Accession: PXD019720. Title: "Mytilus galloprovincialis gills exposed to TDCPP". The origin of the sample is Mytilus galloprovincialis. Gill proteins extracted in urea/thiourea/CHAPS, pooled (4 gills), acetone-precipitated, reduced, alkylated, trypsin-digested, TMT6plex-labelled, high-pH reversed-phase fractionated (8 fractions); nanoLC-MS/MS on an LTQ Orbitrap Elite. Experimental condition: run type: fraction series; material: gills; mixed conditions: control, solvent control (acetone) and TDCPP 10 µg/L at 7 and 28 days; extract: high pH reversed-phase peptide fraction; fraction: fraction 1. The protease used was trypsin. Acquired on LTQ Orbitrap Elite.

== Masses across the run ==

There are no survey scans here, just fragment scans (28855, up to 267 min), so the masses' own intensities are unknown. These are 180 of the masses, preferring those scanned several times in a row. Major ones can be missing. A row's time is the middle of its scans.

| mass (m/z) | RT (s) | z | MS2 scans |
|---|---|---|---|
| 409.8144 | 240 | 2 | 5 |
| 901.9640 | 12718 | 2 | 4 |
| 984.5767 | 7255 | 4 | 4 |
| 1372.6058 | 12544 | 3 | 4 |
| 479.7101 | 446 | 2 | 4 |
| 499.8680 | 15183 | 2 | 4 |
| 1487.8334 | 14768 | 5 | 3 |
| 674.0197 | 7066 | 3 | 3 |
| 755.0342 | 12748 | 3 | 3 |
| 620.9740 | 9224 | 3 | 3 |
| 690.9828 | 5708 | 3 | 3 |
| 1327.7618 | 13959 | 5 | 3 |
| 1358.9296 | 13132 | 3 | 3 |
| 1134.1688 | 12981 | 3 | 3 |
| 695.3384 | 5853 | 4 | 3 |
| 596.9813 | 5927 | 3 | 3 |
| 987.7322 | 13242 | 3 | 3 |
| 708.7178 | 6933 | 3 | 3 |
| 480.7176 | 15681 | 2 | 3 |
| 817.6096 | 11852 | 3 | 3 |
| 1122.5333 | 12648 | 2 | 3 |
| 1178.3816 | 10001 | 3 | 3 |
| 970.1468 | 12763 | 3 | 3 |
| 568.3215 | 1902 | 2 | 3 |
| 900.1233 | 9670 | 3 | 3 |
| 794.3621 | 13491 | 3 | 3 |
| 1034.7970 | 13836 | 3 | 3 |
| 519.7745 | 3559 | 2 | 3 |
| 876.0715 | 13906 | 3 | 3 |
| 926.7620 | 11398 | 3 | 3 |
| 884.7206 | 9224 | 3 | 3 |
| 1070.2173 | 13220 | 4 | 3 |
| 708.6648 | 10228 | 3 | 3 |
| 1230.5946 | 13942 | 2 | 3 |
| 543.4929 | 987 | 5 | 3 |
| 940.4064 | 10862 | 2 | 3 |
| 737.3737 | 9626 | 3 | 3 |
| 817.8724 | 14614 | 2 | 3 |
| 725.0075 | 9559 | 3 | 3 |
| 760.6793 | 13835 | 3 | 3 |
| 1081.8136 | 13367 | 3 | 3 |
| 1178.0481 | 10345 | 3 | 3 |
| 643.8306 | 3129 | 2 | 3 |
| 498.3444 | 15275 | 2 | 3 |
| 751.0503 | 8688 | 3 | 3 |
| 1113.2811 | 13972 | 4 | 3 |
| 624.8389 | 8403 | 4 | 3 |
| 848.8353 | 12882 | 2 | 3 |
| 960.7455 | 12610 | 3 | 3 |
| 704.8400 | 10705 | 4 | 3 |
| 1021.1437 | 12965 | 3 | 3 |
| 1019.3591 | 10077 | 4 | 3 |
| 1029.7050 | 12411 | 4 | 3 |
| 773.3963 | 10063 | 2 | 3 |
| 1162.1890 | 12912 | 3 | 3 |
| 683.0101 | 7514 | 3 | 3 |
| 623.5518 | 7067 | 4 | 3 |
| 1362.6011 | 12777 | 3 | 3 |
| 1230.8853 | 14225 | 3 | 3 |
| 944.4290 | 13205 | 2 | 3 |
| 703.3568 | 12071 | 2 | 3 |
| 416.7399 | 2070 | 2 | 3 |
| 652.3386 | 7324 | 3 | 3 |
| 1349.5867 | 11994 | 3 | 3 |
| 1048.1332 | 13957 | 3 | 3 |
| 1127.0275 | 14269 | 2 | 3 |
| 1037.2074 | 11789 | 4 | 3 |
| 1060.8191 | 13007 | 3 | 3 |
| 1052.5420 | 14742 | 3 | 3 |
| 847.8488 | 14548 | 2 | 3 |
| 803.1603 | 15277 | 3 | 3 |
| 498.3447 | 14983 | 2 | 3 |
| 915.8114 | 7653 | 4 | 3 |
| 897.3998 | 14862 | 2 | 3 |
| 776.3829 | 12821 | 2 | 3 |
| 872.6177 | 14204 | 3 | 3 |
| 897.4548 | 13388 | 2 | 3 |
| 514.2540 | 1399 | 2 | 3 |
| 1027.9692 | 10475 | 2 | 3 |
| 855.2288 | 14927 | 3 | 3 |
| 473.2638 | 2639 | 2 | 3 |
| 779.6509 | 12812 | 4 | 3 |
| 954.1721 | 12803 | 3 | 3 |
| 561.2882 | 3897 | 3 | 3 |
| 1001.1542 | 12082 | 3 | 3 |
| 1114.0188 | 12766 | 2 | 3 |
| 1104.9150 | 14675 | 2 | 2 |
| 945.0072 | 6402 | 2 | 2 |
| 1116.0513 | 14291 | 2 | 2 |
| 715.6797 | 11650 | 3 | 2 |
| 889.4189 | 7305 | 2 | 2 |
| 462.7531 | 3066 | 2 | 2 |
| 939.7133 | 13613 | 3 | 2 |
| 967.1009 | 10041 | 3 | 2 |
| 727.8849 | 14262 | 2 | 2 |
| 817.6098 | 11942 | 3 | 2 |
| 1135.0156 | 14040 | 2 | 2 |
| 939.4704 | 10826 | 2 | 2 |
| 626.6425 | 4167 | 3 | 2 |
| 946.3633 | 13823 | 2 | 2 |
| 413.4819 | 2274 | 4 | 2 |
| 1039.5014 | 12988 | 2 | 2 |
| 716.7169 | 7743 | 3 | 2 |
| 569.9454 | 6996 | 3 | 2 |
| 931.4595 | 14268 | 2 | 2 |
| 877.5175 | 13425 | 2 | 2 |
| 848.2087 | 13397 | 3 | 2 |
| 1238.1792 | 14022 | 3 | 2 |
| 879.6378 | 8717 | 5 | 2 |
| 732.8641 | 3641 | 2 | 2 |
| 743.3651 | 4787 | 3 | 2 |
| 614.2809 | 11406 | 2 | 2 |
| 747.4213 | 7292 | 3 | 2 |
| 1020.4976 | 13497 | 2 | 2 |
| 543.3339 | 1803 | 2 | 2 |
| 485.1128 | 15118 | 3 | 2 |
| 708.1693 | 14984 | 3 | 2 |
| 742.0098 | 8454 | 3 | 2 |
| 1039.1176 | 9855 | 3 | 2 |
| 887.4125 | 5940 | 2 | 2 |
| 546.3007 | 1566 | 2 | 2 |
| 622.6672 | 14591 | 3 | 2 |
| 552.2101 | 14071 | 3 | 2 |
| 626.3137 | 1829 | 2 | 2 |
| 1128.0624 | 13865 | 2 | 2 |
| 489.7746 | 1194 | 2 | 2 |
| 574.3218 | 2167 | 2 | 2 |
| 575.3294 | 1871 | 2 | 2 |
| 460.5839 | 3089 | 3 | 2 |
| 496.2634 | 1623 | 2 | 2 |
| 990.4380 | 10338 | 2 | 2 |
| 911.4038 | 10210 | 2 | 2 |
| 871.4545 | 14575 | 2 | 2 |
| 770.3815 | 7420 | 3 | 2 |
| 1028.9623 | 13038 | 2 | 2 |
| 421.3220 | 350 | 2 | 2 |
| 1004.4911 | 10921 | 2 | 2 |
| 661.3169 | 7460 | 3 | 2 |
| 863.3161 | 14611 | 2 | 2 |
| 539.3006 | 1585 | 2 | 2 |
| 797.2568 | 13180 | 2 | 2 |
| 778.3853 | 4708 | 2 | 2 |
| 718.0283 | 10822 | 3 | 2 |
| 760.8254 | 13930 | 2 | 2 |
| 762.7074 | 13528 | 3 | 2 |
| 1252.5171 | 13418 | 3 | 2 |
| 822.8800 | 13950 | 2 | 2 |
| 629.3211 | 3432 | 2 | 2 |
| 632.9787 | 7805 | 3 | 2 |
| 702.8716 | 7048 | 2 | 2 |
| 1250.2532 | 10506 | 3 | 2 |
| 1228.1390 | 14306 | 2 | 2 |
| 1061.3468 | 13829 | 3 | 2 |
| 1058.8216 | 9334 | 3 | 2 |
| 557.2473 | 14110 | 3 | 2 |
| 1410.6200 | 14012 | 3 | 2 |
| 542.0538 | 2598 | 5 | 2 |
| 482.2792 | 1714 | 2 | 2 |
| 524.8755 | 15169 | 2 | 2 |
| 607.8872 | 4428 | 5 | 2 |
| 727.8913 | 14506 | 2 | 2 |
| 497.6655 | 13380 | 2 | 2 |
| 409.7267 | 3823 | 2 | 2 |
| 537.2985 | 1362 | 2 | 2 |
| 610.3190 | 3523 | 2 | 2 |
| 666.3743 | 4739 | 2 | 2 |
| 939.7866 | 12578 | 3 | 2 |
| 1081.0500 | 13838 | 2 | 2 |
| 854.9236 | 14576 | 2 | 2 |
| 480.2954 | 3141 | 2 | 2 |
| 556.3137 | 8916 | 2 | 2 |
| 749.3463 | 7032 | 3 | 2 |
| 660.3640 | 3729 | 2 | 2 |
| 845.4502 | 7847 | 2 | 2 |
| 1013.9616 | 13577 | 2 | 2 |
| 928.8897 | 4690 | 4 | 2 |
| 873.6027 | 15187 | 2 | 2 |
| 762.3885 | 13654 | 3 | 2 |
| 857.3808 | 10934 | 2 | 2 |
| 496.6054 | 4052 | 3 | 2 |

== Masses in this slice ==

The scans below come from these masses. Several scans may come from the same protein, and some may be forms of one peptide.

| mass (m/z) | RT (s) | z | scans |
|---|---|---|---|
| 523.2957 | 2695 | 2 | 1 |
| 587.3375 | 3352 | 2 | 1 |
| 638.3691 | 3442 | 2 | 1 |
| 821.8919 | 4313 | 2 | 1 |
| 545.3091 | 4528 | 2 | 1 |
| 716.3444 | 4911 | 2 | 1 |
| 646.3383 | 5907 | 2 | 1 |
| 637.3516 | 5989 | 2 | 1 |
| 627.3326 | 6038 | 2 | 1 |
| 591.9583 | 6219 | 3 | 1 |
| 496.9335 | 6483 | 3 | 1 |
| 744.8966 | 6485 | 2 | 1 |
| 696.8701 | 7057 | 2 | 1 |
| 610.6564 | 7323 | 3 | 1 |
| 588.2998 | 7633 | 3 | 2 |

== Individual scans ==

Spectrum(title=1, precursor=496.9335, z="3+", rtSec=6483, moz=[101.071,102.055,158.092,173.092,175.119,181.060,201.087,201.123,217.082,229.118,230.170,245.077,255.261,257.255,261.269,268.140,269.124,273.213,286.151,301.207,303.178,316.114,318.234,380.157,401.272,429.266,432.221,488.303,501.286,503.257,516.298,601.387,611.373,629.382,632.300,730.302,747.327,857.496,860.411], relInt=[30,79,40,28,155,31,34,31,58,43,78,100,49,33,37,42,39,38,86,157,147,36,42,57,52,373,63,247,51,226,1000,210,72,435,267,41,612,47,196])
Peak identities: 101.071 -> imm(Q), 102.055 -> imm(E), 158.092 -> y1-NH3, 173.092 -> int(EA-CO), 175.119 -> y1, 201.087 -> int(EA), 201.123 -> int(SL), 217.082 -> int(DE-CO), 229.118 -> int(ID), 230.170 -> tag ion, 245.077 -> int(DE), 273.213 -> a1, 286.151 -> y2-NH3, 301.207 -> b1, 303.178 -> y2, 316.114 -> int(DEA), 401.272 -> a2, 429.266 -> b2, 432.221 -> y3, 488.303 -> a3, 503.257 -> y4, 516.298 -> b3, 601.387 -> a4, 611.373 -> b4-H2O, 629.382 -> b4, 632.300 -> y5, 730.302 -> y6-NH3, 747.327 -> y6, 857.496 -> b6, 860.411 -> y7
Peptide candidates:
1. [+229.1629]-AQSLIDEAEQR: 99%
Protein: Paramyosin (O96064)

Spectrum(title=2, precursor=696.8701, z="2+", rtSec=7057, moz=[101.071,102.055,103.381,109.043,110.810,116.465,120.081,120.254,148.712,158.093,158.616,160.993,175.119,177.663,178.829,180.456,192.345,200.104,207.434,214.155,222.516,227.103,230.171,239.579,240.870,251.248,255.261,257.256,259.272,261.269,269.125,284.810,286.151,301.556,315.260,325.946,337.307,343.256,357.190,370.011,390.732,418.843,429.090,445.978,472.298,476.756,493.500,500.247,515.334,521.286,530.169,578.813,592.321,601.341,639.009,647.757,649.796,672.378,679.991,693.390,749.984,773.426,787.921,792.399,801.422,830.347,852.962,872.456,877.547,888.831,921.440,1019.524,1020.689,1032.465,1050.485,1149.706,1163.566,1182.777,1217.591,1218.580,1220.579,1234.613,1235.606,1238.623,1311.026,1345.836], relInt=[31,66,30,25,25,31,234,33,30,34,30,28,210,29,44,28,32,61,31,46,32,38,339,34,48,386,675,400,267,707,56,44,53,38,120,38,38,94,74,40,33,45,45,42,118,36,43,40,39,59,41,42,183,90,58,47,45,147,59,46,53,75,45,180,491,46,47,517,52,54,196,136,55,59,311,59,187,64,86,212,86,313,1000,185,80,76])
Peak identities: 101.071 -> imm(Q), 102.055 -> imm(E), 120.081 -> imm(F), 158.093 -> y1-NH3, 175.119 -> y1, 230.171 -> tag ion, 286.151 -> y2-NH3, 315.260 -> a1, 343.256 -> b1, 357.190 -> y3-NH3, 472.298 -> b2, 521.286 -> y4, 592.321 -> y5, 601.341 -> b3, 672.378 -> b4, 773.426 -> a5, 792.399 -> y7, 801.422 -> b5, 872.456 -> b6, 921.440 -> y8, 1019.524 -> b7, 1050.485 -> y9
Peptide candidates:
1. [+229.1629]-LEEAEAFAQR: 99%
Protein: Paramyosin (O96064)

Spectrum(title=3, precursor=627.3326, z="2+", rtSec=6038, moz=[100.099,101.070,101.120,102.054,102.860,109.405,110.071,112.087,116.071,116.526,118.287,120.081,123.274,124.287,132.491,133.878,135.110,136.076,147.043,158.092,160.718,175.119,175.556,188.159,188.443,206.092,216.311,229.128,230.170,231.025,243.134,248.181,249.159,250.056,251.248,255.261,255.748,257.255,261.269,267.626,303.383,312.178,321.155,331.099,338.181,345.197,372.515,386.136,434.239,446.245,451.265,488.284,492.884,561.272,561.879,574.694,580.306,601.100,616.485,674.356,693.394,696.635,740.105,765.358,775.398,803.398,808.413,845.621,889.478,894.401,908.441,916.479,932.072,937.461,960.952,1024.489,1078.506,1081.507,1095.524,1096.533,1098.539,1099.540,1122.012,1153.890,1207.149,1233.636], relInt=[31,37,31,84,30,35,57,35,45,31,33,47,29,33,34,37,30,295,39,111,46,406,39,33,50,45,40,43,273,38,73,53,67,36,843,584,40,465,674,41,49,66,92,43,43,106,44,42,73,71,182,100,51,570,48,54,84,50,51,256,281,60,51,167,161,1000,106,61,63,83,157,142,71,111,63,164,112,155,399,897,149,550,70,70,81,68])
Peak identities: 102.054 -> imm(E), 112.087 -> imm(R-NH3), 136.076 -> imm(Y), 158.092 -> y1-NH3, 175.119 -> y1, 230.170 -> tag ion, 321.155 -> y2-NH3, 338.181 -> y2, 434.239 -> y3-NH3, 446.245 -> b2, 451.265 -> y3, 561.272 -> b3, 580.306 -> y4, 674.356 -> b4, 693.394 -> y5, 775.398 -> a5, 803.398 -> b5, 808.413 -> y6, 916.479 -> b6, 937.461 -> y7
Peptide candidates:
1. [+229.1629]-SEDLELYR: 99%
Protein: DUF4550 domain-containing protein (MGAL_10B016198, A0A8B6CTG5)

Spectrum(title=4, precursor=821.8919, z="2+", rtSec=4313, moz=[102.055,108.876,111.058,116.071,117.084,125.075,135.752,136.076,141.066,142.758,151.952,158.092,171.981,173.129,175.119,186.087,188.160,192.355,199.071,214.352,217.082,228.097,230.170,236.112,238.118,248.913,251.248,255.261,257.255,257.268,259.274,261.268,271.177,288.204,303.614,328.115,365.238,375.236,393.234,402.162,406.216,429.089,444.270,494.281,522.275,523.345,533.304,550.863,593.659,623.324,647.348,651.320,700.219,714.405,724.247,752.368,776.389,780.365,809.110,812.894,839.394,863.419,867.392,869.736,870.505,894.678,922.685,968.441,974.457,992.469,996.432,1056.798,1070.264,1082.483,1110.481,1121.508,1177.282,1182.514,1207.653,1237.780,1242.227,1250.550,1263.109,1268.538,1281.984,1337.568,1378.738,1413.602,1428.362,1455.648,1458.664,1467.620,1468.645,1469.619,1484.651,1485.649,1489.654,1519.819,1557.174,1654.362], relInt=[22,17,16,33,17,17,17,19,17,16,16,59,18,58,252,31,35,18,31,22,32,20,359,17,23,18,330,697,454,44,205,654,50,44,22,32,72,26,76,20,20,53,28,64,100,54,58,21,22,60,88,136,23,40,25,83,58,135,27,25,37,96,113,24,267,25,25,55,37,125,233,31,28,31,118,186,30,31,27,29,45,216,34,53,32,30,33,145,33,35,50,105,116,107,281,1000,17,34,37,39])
Peak identities: 102.055 -> imm(E), 136.076 -> imm(Y), 158.092 -> y1-NH3, 175.119 -> y1, 230.170 -> tag ion, 271.177 -> y2-NH3, 288.204 -> y2, 365.238 -> a1, 375.236 -> y3, 393.234 -> b1, 402.162 -> int(SENA), 494.281 -> a2, 522.275 -> b2, 533.304 -> y5, 623.324 -> a3, 647.348 -> y6, 651.320 -> b3, 752.368 -> a4, 776.389 -> y7, 780.365 -> b4, 812.894 -> prec-H2O++, 839.394 -> a5, 863.419 -> y8, 867.392 -> b5, 968.441 -> a6, 974.457 -> y9-H2O, 992.469 -> y9, 996.432 -> b6, 1082.483 -> a7, 1110.481 -> b7, 1121.508 -> y10, 1250.550 -> y11, 1268.538 -> b9, 1337.568 -> b10-H2O, 1468.645 -> b11
Peptide candidates:
1. [+229.1629]-YEEESENASSLR: 99%
Protein: Paramyosin (O96064)

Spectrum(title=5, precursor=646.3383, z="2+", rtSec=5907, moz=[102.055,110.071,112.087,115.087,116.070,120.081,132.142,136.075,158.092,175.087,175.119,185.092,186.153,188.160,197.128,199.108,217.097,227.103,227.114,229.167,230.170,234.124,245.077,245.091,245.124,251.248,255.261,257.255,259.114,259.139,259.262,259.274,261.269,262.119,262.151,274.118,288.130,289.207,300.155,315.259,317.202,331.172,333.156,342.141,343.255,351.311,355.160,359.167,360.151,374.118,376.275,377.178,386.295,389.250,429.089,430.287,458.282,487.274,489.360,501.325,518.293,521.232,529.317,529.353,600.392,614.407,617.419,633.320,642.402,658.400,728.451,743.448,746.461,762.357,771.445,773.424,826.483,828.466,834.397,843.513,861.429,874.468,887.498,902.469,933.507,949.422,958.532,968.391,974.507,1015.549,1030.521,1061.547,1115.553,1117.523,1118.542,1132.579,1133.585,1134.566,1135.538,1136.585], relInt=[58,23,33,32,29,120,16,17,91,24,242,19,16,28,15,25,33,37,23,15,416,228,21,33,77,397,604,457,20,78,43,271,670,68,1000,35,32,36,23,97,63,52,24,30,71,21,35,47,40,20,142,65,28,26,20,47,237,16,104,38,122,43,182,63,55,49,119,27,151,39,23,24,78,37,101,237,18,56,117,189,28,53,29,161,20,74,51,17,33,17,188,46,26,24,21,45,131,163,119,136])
Peak identities: 102.055 -> imm(E), 112.087 -> imm(R-NH3), 158.092 -> y1-NH3, 175.119 -> y1, 230.170 -> tag ion, 245.124 -> y2-NH3, 262.151 -> y2, 300.155 -> int(DAL), 315.259 -> a1, 343.255 -> b1, 359.167 -> y3-H2O, 360.151 -> y3-NH3, 377.178 -> y3, 430.287 -> a2, 458.282 -> b2, 501.325 -> a3, 521.232 -> y5, 529.317 -> b3, 614.407 -> a4, 642.402 -> b4, 743.448 -> a5, 771.445 -> b5, 828.466 -> b6, 834.397 -> y8, 949.422 -> y9, 1030.521 -> b8
Peptide candidates:
1. [+229.1629]-IDALEGSN[+0.9840]SR: 99%
Protein: Paramyosin (O96064)

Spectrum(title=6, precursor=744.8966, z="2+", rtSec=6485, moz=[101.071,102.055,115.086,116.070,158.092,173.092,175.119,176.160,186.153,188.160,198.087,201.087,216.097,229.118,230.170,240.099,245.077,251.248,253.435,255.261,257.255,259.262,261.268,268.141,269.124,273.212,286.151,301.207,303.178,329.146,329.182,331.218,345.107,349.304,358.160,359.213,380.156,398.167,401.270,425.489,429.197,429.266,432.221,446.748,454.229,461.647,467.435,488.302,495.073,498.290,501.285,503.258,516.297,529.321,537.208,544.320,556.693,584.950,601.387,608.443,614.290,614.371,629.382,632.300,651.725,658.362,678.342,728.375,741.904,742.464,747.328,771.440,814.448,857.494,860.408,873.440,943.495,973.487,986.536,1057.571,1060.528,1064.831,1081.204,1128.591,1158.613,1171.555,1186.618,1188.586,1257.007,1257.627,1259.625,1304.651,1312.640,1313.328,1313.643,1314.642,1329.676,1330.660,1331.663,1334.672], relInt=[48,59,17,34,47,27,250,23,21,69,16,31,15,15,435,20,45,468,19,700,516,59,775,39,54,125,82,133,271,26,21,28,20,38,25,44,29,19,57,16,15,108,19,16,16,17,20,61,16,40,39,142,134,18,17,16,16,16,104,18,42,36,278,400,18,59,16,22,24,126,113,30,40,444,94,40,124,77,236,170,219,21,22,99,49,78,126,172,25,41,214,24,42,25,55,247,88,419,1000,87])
The same neutral mass as scan 1, at another charge and at about the same time. The peaks in common include scan 1's b6, y1, y2, y3, y4, y5, y6 and y7.
Peak identities: 101.071 -> imm(Q), 102.055 -> imm(E), 158.092 -> y1-NH3, 175.119 -> y1, 230.170 -> tag ion, 273.212 -> a1, 286.151 -> y2-NH3, 301.207 -> b1, 303.178 -> y2, 329.146 -> int(AEQ), 329.182 -> int(QSL), 358.160 -> int(IDE), 401.270 -> a2, 429.197 -> int(IDEA), 429.266 -> b2, 432.221 -> y3, 488.302 -> a3, 498.290 -> b3-H2O, 503.258 -> y4, 516.297 -> b3, 601.387 -> a4, 614.290 -> y5-H2O, 629.382 -> b4, 632.300 -> y5, 742.464 -> b5, 747.328 -> y6, 857.494 -> b6, 860.408 -> y7, 973.487 -> y8, 986.536 -> b7, 1057.571 -> b8, 1060.528 -> y9, 1158.613 -> a9, 1171.555 -> y10-NH3, 1186.618 -> b9, 1188.586 -> y10
Peptide candidates:
1. [+229.1629]-AQSLIDEAEQR: 99%
Protein: Paramyosin (O96064)

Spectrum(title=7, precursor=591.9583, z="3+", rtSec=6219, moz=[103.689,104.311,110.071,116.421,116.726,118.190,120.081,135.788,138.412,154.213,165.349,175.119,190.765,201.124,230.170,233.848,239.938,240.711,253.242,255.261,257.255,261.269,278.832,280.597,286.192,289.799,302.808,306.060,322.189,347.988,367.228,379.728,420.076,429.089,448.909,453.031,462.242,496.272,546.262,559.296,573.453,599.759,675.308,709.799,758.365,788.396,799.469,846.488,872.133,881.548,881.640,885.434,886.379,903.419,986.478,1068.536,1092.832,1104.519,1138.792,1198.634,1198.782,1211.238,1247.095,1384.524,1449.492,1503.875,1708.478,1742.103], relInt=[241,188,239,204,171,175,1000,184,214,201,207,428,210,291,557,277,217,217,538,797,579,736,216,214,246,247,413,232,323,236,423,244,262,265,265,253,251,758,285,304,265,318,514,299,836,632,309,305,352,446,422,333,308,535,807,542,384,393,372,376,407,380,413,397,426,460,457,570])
Peak identities: 110.071 -> imm(H), 120.081 -> imm(F), 175.119 -> y1, 230.170 -> tag ion, 367.228 -> b1, 496.272 -> b2, 546.262 -> y4, 675.308 -> y5, 758.365 -> b4, 788.396 -> y6, 886.379 -> y7-NH3, 903.419 -> y7, 986.478 -> b6
Peptide candidates:
1. [+229.1629]-HEFDLDIEEQNR: 98%
Protein: Cilia- and flagella-associated protein 43 (MGAL_10B058930, A0A8B6DYY6)

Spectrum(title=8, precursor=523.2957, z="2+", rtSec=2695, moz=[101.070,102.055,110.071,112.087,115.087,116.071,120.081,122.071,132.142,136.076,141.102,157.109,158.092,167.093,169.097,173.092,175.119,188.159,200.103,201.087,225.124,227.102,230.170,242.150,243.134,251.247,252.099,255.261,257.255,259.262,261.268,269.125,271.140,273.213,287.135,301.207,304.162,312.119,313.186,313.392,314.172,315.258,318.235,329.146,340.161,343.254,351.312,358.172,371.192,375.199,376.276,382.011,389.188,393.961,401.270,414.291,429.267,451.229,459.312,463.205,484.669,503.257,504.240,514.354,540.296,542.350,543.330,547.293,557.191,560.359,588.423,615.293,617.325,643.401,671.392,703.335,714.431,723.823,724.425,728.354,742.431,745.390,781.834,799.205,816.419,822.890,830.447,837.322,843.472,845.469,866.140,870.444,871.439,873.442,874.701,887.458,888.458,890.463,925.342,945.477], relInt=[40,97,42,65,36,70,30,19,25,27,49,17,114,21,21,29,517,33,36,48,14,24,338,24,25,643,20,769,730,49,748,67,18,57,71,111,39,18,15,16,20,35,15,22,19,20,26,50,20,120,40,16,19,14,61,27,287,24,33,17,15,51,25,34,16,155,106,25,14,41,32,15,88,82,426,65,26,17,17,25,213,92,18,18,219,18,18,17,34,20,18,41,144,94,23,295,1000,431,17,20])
Peak identities: 101.070 -> imm(Q), 102.055 -> imm(E), 112.087 -> imm(R-NH3), 157.109 -> y1-H2O, 158.092 -> y1-NH3, 175.119 -> y1, 230.170 -> tag ion, 273.213 -> a1, 287.135 -> y2-NH3, 301.207 -> b1, 304.162 -> y2, 314.172 -> int(LEA), 358.172 -> y3-NH3, 371.192 -> int(QLE), 375.199 -> y3, 401.270 -> a2, 429.267 -> b2, 504.240 -> y4, 514.354 -> a3, 542.350 -> b3, 617.325 -> y5, 643.401 -> a4, 671.392 -> b4, 714.431 -> a5, 724.425 -> b5-H2O, 728.354 -> y6-NH3, 742.431 -> b5, 745.390 -> y6
Peptide candidates:
1. [+229.1629]-AQLEAER: 99%
Protein: Paramyosin (O96064)

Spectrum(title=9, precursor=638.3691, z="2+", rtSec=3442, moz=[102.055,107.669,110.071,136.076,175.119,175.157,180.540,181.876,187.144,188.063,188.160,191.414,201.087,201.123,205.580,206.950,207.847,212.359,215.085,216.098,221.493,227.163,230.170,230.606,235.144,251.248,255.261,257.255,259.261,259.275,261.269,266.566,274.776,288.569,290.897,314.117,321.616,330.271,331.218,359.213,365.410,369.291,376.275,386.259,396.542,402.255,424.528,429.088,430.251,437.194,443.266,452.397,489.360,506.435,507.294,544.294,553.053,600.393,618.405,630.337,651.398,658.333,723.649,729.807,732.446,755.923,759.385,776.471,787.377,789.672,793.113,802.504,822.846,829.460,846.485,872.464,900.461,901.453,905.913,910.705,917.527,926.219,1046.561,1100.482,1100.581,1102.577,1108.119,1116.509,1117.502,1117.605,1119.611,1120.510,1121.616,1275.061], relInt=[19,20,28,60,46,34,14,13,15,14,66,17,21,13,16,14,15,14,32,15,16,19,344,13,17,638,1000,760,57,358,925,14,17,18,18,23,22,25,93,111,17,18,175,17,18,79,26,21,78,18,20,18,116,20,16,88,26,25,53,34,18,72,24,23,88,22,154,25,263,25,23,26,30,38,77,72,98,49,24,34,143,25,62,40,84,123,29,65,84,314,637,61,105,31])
Peak identities: 102.055 -> imm(E), 230.170 -> tag ion, 331.218 -> a1, 359.213 -> b1, 376.275 -> y1, 402.255 -> a2, 430.251 -> b2, 489.360 -> y2, 544.294 -> b3, 600.393 -> y3-H2O, 618.405 -> y3, 630.337 -> a4, 658.333 -> b4, 732.446 -> y4, 759.385 -> a5, 787.377 -> b5, 829.460 -> y5-NH3, 846.485 -> y5, 872.464 -> a6, 900.461 -> b6, 917.527 -> y6
Peptide candidates:
1. [+229.1629]-EANNELK[+229.1629]: 99%
Protein: Paramyosin (O96064)

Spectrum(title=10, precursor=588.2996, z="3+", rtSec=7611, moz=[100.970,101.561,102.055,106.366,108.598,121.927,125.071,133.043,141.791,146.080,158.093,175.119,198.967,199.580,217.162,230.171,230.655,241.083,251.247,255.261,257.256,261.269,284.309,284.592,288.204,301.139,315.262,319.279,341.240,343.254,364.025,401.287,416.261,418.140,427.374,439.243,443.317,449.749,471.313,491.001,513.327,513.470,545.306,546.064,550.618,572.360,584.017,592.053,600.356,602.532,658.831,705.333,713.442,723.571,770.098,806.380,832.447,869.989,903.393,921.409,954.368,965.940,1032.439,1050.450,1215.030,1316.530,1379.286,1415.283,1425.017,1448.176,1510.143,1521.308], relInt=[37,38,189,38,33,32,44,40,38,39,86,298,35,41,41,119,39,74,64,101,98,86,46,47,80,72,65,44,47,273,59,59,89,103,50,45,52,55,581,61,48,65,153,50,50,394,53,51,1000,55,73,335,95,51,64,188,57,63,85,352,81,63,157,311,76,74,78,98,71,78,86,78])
Peak identities: 102.055 -> imm(E), 133.043 -> imm(C(cam)), 158.093 -> y1-NH3, 175.119 -> y1, 230.171 -> tag ion, 288.204 -> y2, 315.262 -> a1, 343.254 -> b1, 416.261 -> y3, 418.140 -> int(C[+57.0215]EQ), 443.317 -> a2, 471.313 -> b2, 545.306 -> y4, 572.360 -> a3, 600.356 -> b3, 705.333 -> y5, 713.442 -> b4, 806.380 -> y6, 903.393 -> y7-H2O, 921.409 -> y7, 1032.439 -> y8-H2O, 1050.450 -> y8
Peptide candidates:
1. [+229.1629]-IQELEDTC[+57.0215]EQLR: 99%
Protein: Paramyosin (O96064)

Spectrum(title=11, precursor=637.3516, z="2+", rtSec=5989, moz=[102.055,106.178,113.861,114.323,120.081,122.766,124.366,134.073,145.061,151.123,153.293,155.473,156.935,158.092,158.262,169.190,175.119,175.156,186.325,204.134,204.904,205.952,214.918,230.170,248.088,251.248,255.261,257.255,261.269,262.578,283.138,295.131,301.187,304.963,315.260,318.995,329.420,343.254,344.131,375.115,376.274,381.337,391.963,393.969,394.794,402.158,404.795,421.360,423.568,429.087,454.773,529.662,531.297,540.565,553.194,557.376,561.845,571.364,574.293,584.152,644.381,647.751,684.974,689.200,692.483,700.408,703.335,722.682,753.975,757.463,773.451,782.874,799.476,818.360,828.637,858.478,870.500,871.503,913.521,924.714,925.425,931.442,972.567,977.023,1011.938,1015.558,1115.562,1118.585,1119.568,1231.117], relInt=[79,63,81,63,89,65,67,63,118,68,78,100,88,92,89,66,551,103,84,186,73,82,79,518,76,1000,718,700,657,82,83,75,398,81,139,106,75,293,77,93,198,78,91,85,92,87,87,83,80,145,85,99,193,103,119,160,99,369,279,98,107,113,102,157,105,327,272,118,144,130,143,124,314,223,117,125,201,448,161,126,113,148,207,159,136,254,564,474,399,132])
Peak identities: 102.055 -> imm(E), 158.092 -> y1-NH3, 175.119 -> y1, 230.170 -> tag ion, 315.260 -> a1, 343.254 -> b1, 571.364 -> b3, 574.293 -> y5, 700.408 -> b4, 703.335 -> y6, 799.476 -> b5, 818.360 -> y7, 913.521 -> b6, 931.442 -> y8
Peptide candidates:
1. [+229.1629]-LIDEVNADR: 95%
Protein: Cilia- and flagella-associated protein 43 (MGAL_10B058930, A0A8B6DYY6)

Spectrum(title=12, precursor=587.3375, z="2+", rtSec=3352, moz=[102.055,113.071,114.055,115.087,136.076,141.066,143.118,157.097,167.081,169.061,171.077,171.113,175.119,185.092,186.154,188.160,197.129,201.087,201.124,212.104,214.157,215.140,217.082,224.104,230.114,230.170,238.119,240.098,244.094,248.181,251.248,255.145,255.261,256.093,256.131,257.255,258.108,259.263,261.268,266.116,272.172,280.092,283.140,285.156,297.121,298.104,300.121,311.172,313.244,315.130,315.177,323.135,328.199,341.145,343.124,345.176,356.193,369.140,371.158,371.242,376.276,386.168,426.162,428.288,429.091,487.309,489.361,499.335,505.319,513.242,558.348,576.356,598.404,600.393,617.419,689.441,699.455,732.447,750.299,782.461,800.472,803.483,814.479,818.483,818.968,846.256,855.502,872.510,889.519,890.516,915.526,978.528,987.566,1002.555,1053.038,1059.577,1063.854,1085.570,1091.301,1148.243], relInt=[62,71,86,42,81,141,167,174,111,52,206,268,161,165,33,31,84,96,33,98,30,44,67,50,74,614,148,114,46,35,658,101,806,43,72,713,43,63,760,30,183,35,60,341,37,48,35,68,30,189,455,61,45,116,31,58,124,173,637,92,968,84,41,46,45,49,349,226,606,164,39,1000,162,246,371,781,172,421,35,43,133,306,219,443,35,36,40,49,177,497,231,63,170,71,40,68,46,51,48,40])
Peak identities: 102.055 -> imm(E), 143.118 -> a2, 171.113 -> b2, 230.170 -> tag ion, 285.156 -> b3, 297.121 -> int(NAE-H2O), 315.130 -> int(NAE), 328.199 -> a4, 356.193 -> b4, 376.276 -> y1, 386.168 -> int(ANAE), 487.309 -> y2-H2O, 505.319 -> y2, 558.348 -> y3-H2O, 576.356 -> y3, 689.441 -> y4, 800.472 -> y5-H2O, 818.483 -> y5, 889.519 -> y6
Peptide candidates:
1. VANAELAEK[+229.1629]: 99%
Protein: Paramyosin (O96064)

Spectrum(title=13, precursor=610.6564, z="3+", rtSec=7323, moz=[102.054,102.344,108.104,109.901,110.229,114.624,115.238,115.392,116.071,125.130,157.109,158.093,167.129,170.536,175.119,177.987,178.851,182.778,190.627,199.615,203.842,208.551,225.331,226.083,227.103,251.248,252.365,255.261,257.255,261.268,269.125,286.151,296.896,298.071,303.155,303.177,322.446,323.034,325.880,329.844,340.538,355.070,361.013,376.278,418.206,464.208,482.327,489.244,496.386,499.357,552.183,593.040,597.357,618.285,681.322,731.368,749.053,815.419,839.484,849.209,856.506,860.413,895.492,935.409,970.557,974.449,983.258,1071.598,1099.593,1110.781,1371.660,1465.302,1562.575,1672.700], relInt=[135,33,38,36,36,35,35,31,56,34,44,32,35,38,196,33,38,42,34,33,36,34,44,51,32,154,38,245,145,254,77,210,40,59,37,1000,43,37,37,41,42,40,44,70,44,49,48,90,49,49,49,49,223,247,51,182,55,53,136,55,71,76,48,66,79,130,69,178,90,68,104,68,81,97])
Peak identities: 102.054 -> imm(E), 157.109 -> y1-H2O, 158.093 -> y1-NH3, 175.119 -> y1, 286.151 -> y2-NH3, 303.177 -> y2, 418.206 -> y3, 482.327 -> b2-NH3, 489.244 -> y4, 499.357 -> b2, 597.357 -> b3-NH3, 618.285 -> y5, 731.368 -> y6, 839.484 -> b5-NH3, 856.506 -> b5, 860.413 -> y7, 970.557 -> b6, 974.449 -> y8, 1071.598 -> a7, 1099.593 -> b7
Peptide candidates:
1. [+229.1629]-IRDLENELEADQR: 99%
Protein: Paramyosin (O96064)

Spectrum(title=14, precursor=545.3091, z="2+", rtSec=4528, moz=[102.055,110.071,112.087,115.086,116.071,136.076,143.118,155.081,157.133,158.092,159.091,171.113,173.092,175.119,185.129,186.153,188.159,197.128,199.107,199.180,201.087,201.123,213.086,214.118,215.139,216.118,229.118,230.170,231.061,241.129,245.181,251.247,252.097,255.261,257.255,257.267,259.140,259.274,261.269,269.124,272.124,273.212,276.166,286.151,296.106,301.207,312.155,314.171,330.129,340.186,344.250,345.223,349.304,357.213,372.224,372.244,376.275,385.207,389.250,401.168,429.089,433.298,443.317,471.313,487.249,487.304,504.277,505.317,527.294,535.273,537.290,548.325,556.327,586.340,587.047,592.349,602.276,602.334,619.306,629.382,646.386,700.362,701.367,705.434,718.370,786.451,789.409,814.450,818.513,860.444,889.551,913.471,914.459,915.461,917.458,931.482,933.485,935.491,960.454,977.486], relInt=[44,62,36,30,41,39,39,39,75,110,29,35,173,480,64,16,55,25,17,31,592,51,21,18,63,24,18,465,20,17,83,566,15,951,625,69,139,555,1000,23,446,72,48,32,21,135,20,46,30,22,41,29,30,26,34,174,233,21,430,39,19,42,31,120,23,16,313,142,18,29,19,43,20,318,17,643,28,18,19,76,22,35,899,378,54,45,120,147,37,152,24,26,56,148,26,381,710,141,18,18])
Peak identities: 112.087 -> imm(R-NH3), 158.092 -> y1-NH3, 175.119 -> y1, 230.170 -> tag ion, 259.140 -> y2-NH3, 273.212 -> a1, 276.166 -> y2, 301.207 -> b1, 330.129 -> int(VDD), 344.250 -> a2, 372.224 -> y3-NH3, 372.244 -> b2, 389.250 -> y3, 401.168 -> int(AVDD), 443.317 -> a3, 471.313 -> b3, 487.249 -> y4-NH3, 504.277 -> y4, 586.340 -> b4, 602.276 -> y5-NH3, 619.306 -> y5, 700.362 -> y6-H2O, 701.367 -> b5, 718.370 -> y6, 786.451 -> a6, 789.409 -> y7, 814.450 -> b6
Peptide candidates:
1. [+229.1629]-AAVDDLTR: 99%
Protein: Paramyosin (O96064)

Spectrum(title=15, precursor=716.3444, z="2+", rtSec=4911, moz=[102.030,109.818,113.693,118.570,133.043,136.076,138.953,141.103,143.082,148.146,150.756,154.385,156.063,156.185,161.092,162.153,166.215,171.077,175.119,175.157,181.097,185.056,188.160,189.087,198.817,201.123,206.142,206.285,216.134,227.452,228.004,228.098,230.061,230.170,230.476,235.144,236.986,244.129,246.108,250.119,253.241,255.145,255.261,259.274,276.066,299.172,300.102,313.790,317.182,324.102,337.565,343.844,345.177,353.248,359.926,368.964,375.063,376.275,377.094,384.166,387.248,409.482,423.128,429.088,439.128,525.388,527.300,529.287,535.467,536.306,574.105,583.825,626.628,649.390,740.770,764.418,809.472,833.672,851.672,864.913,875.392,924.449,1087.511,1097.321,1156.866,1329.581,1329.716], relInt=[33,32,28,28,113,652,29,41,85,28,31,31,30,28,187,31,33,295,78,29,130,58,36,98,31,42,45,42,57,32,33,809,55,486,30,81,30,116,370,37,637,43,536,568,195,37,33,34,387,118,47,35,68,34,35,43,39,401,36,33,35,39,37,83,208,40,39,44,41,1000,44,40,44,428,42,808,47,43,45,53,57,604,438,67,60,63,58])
Peak identities: 133.043 -> imm(C(cam)), 136.076 -> imm(Y), 161.092 -> a2, 171.077 -> b2-H2O, 189.087 -> b2, 228.098 -> b3-H2O, 230.170 -> tag ion, 244.129 -> int(SGV), 246.108 -> b3, 276.066 -> int(C[+57.0215]D), 317.182 -> a4, 324.102 -> int(YC[+57.0215]), 345.177 -> b4, 376.275 -> y1, 439.128 -> int(YC[+57.0215]D), 536.306 -> y2, 649.390 -> y3, 764.418 -> y4, 924.449 -> y5, 1087.511 -> y6
Peptide candidates:
1. TSGVYC[+57.0215]DIC[+57.0215]K[+229.1629]: 99%
Protein: Saposin (MGAL_10B011361, A0A8B6D0W8)

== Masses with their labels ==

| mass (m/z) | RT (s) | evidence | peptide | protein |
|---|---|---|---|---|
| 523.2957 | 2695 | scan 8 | [+229.1629]-AQLEAER | Paramyosin (O96064) |
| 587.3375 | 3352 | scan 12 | VANAELAEK[+229.1629] | Paramyosin (O96064) |
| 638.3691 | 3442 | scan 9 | [+229.1629]-EANNELK[+229.1629] | Paramyosin (O96064) |
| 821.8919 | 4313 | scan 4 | [+229.1629]-YEEESENASSLR | Paramyosin (O96064) |
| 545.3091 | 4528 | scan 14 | [+229.1629]-AAVDDLTR | Paramyosin (O96064) |
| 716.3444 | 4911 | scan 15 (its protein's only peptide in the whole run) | TSGVYC[+57.0215]DIC[+57.0215]K[+229.1629] | Saposin (A0A8B6D0W8) (rests on one peptide) |
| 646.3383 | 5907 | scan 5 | [+229.1629]-IDALEGSN[+0.9840]SR | Paramyosin (O96064) |
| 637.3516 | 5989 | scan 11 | [+229.1629]-LIDEVNADR | Cilia- and flagella-associated protein 43 (A0A8B6DYY6) |
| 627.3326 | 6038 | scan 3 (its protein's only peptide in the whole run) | [+229.1629]-SEDLELYR | DUF4550 domain-containing protein (A0A8B6CTG5) (rests on one peptide) |
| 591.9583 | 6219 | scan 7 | [+229.1629]-HEFDLDIEEQNR | Cilia- and flagella-associated protein 43 (A0A8B6DYY6) |
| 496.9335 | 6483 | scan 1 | [+229.1629]-AQSLIDEAEQR | Paramyosin (O96064) |
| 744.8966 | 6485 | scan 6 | [+229.1629]-AQSLIDEAEQR | Paramyosin (O96064) |
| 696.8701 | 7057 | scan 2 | [+229.1629]-LEEAEAFAQR | Paramyosin (O96064) |
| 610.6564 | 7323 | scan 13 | [+229.1629]-IRDLENELEADQR | Paramyosin (O96064) |
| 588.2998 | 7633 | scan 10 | [+229.1629]-IQELEDTC[+57.0215]EQLR | Paramyosin (O96064) |

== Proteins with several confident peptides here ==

- Scans 1, 2, 4, 5, 6, 8, 9, 10, 12, 13 and 14: 10 peptides of Paramyosin (O96064). These scans cover residues 174-183, 186-193, 272-283, 322-333, 411-419, 436-442, 456-462, 723-732, 745-757 and 825-835 of its 864 residues.
- Scans 7 and 11: 2 peptides of Cilia- and flagella-associated protein 43 (MGAL_10B058930, A0A8B6DYY6). These scans cover residues 904-915 and 1671-1679 of its 1732 residues.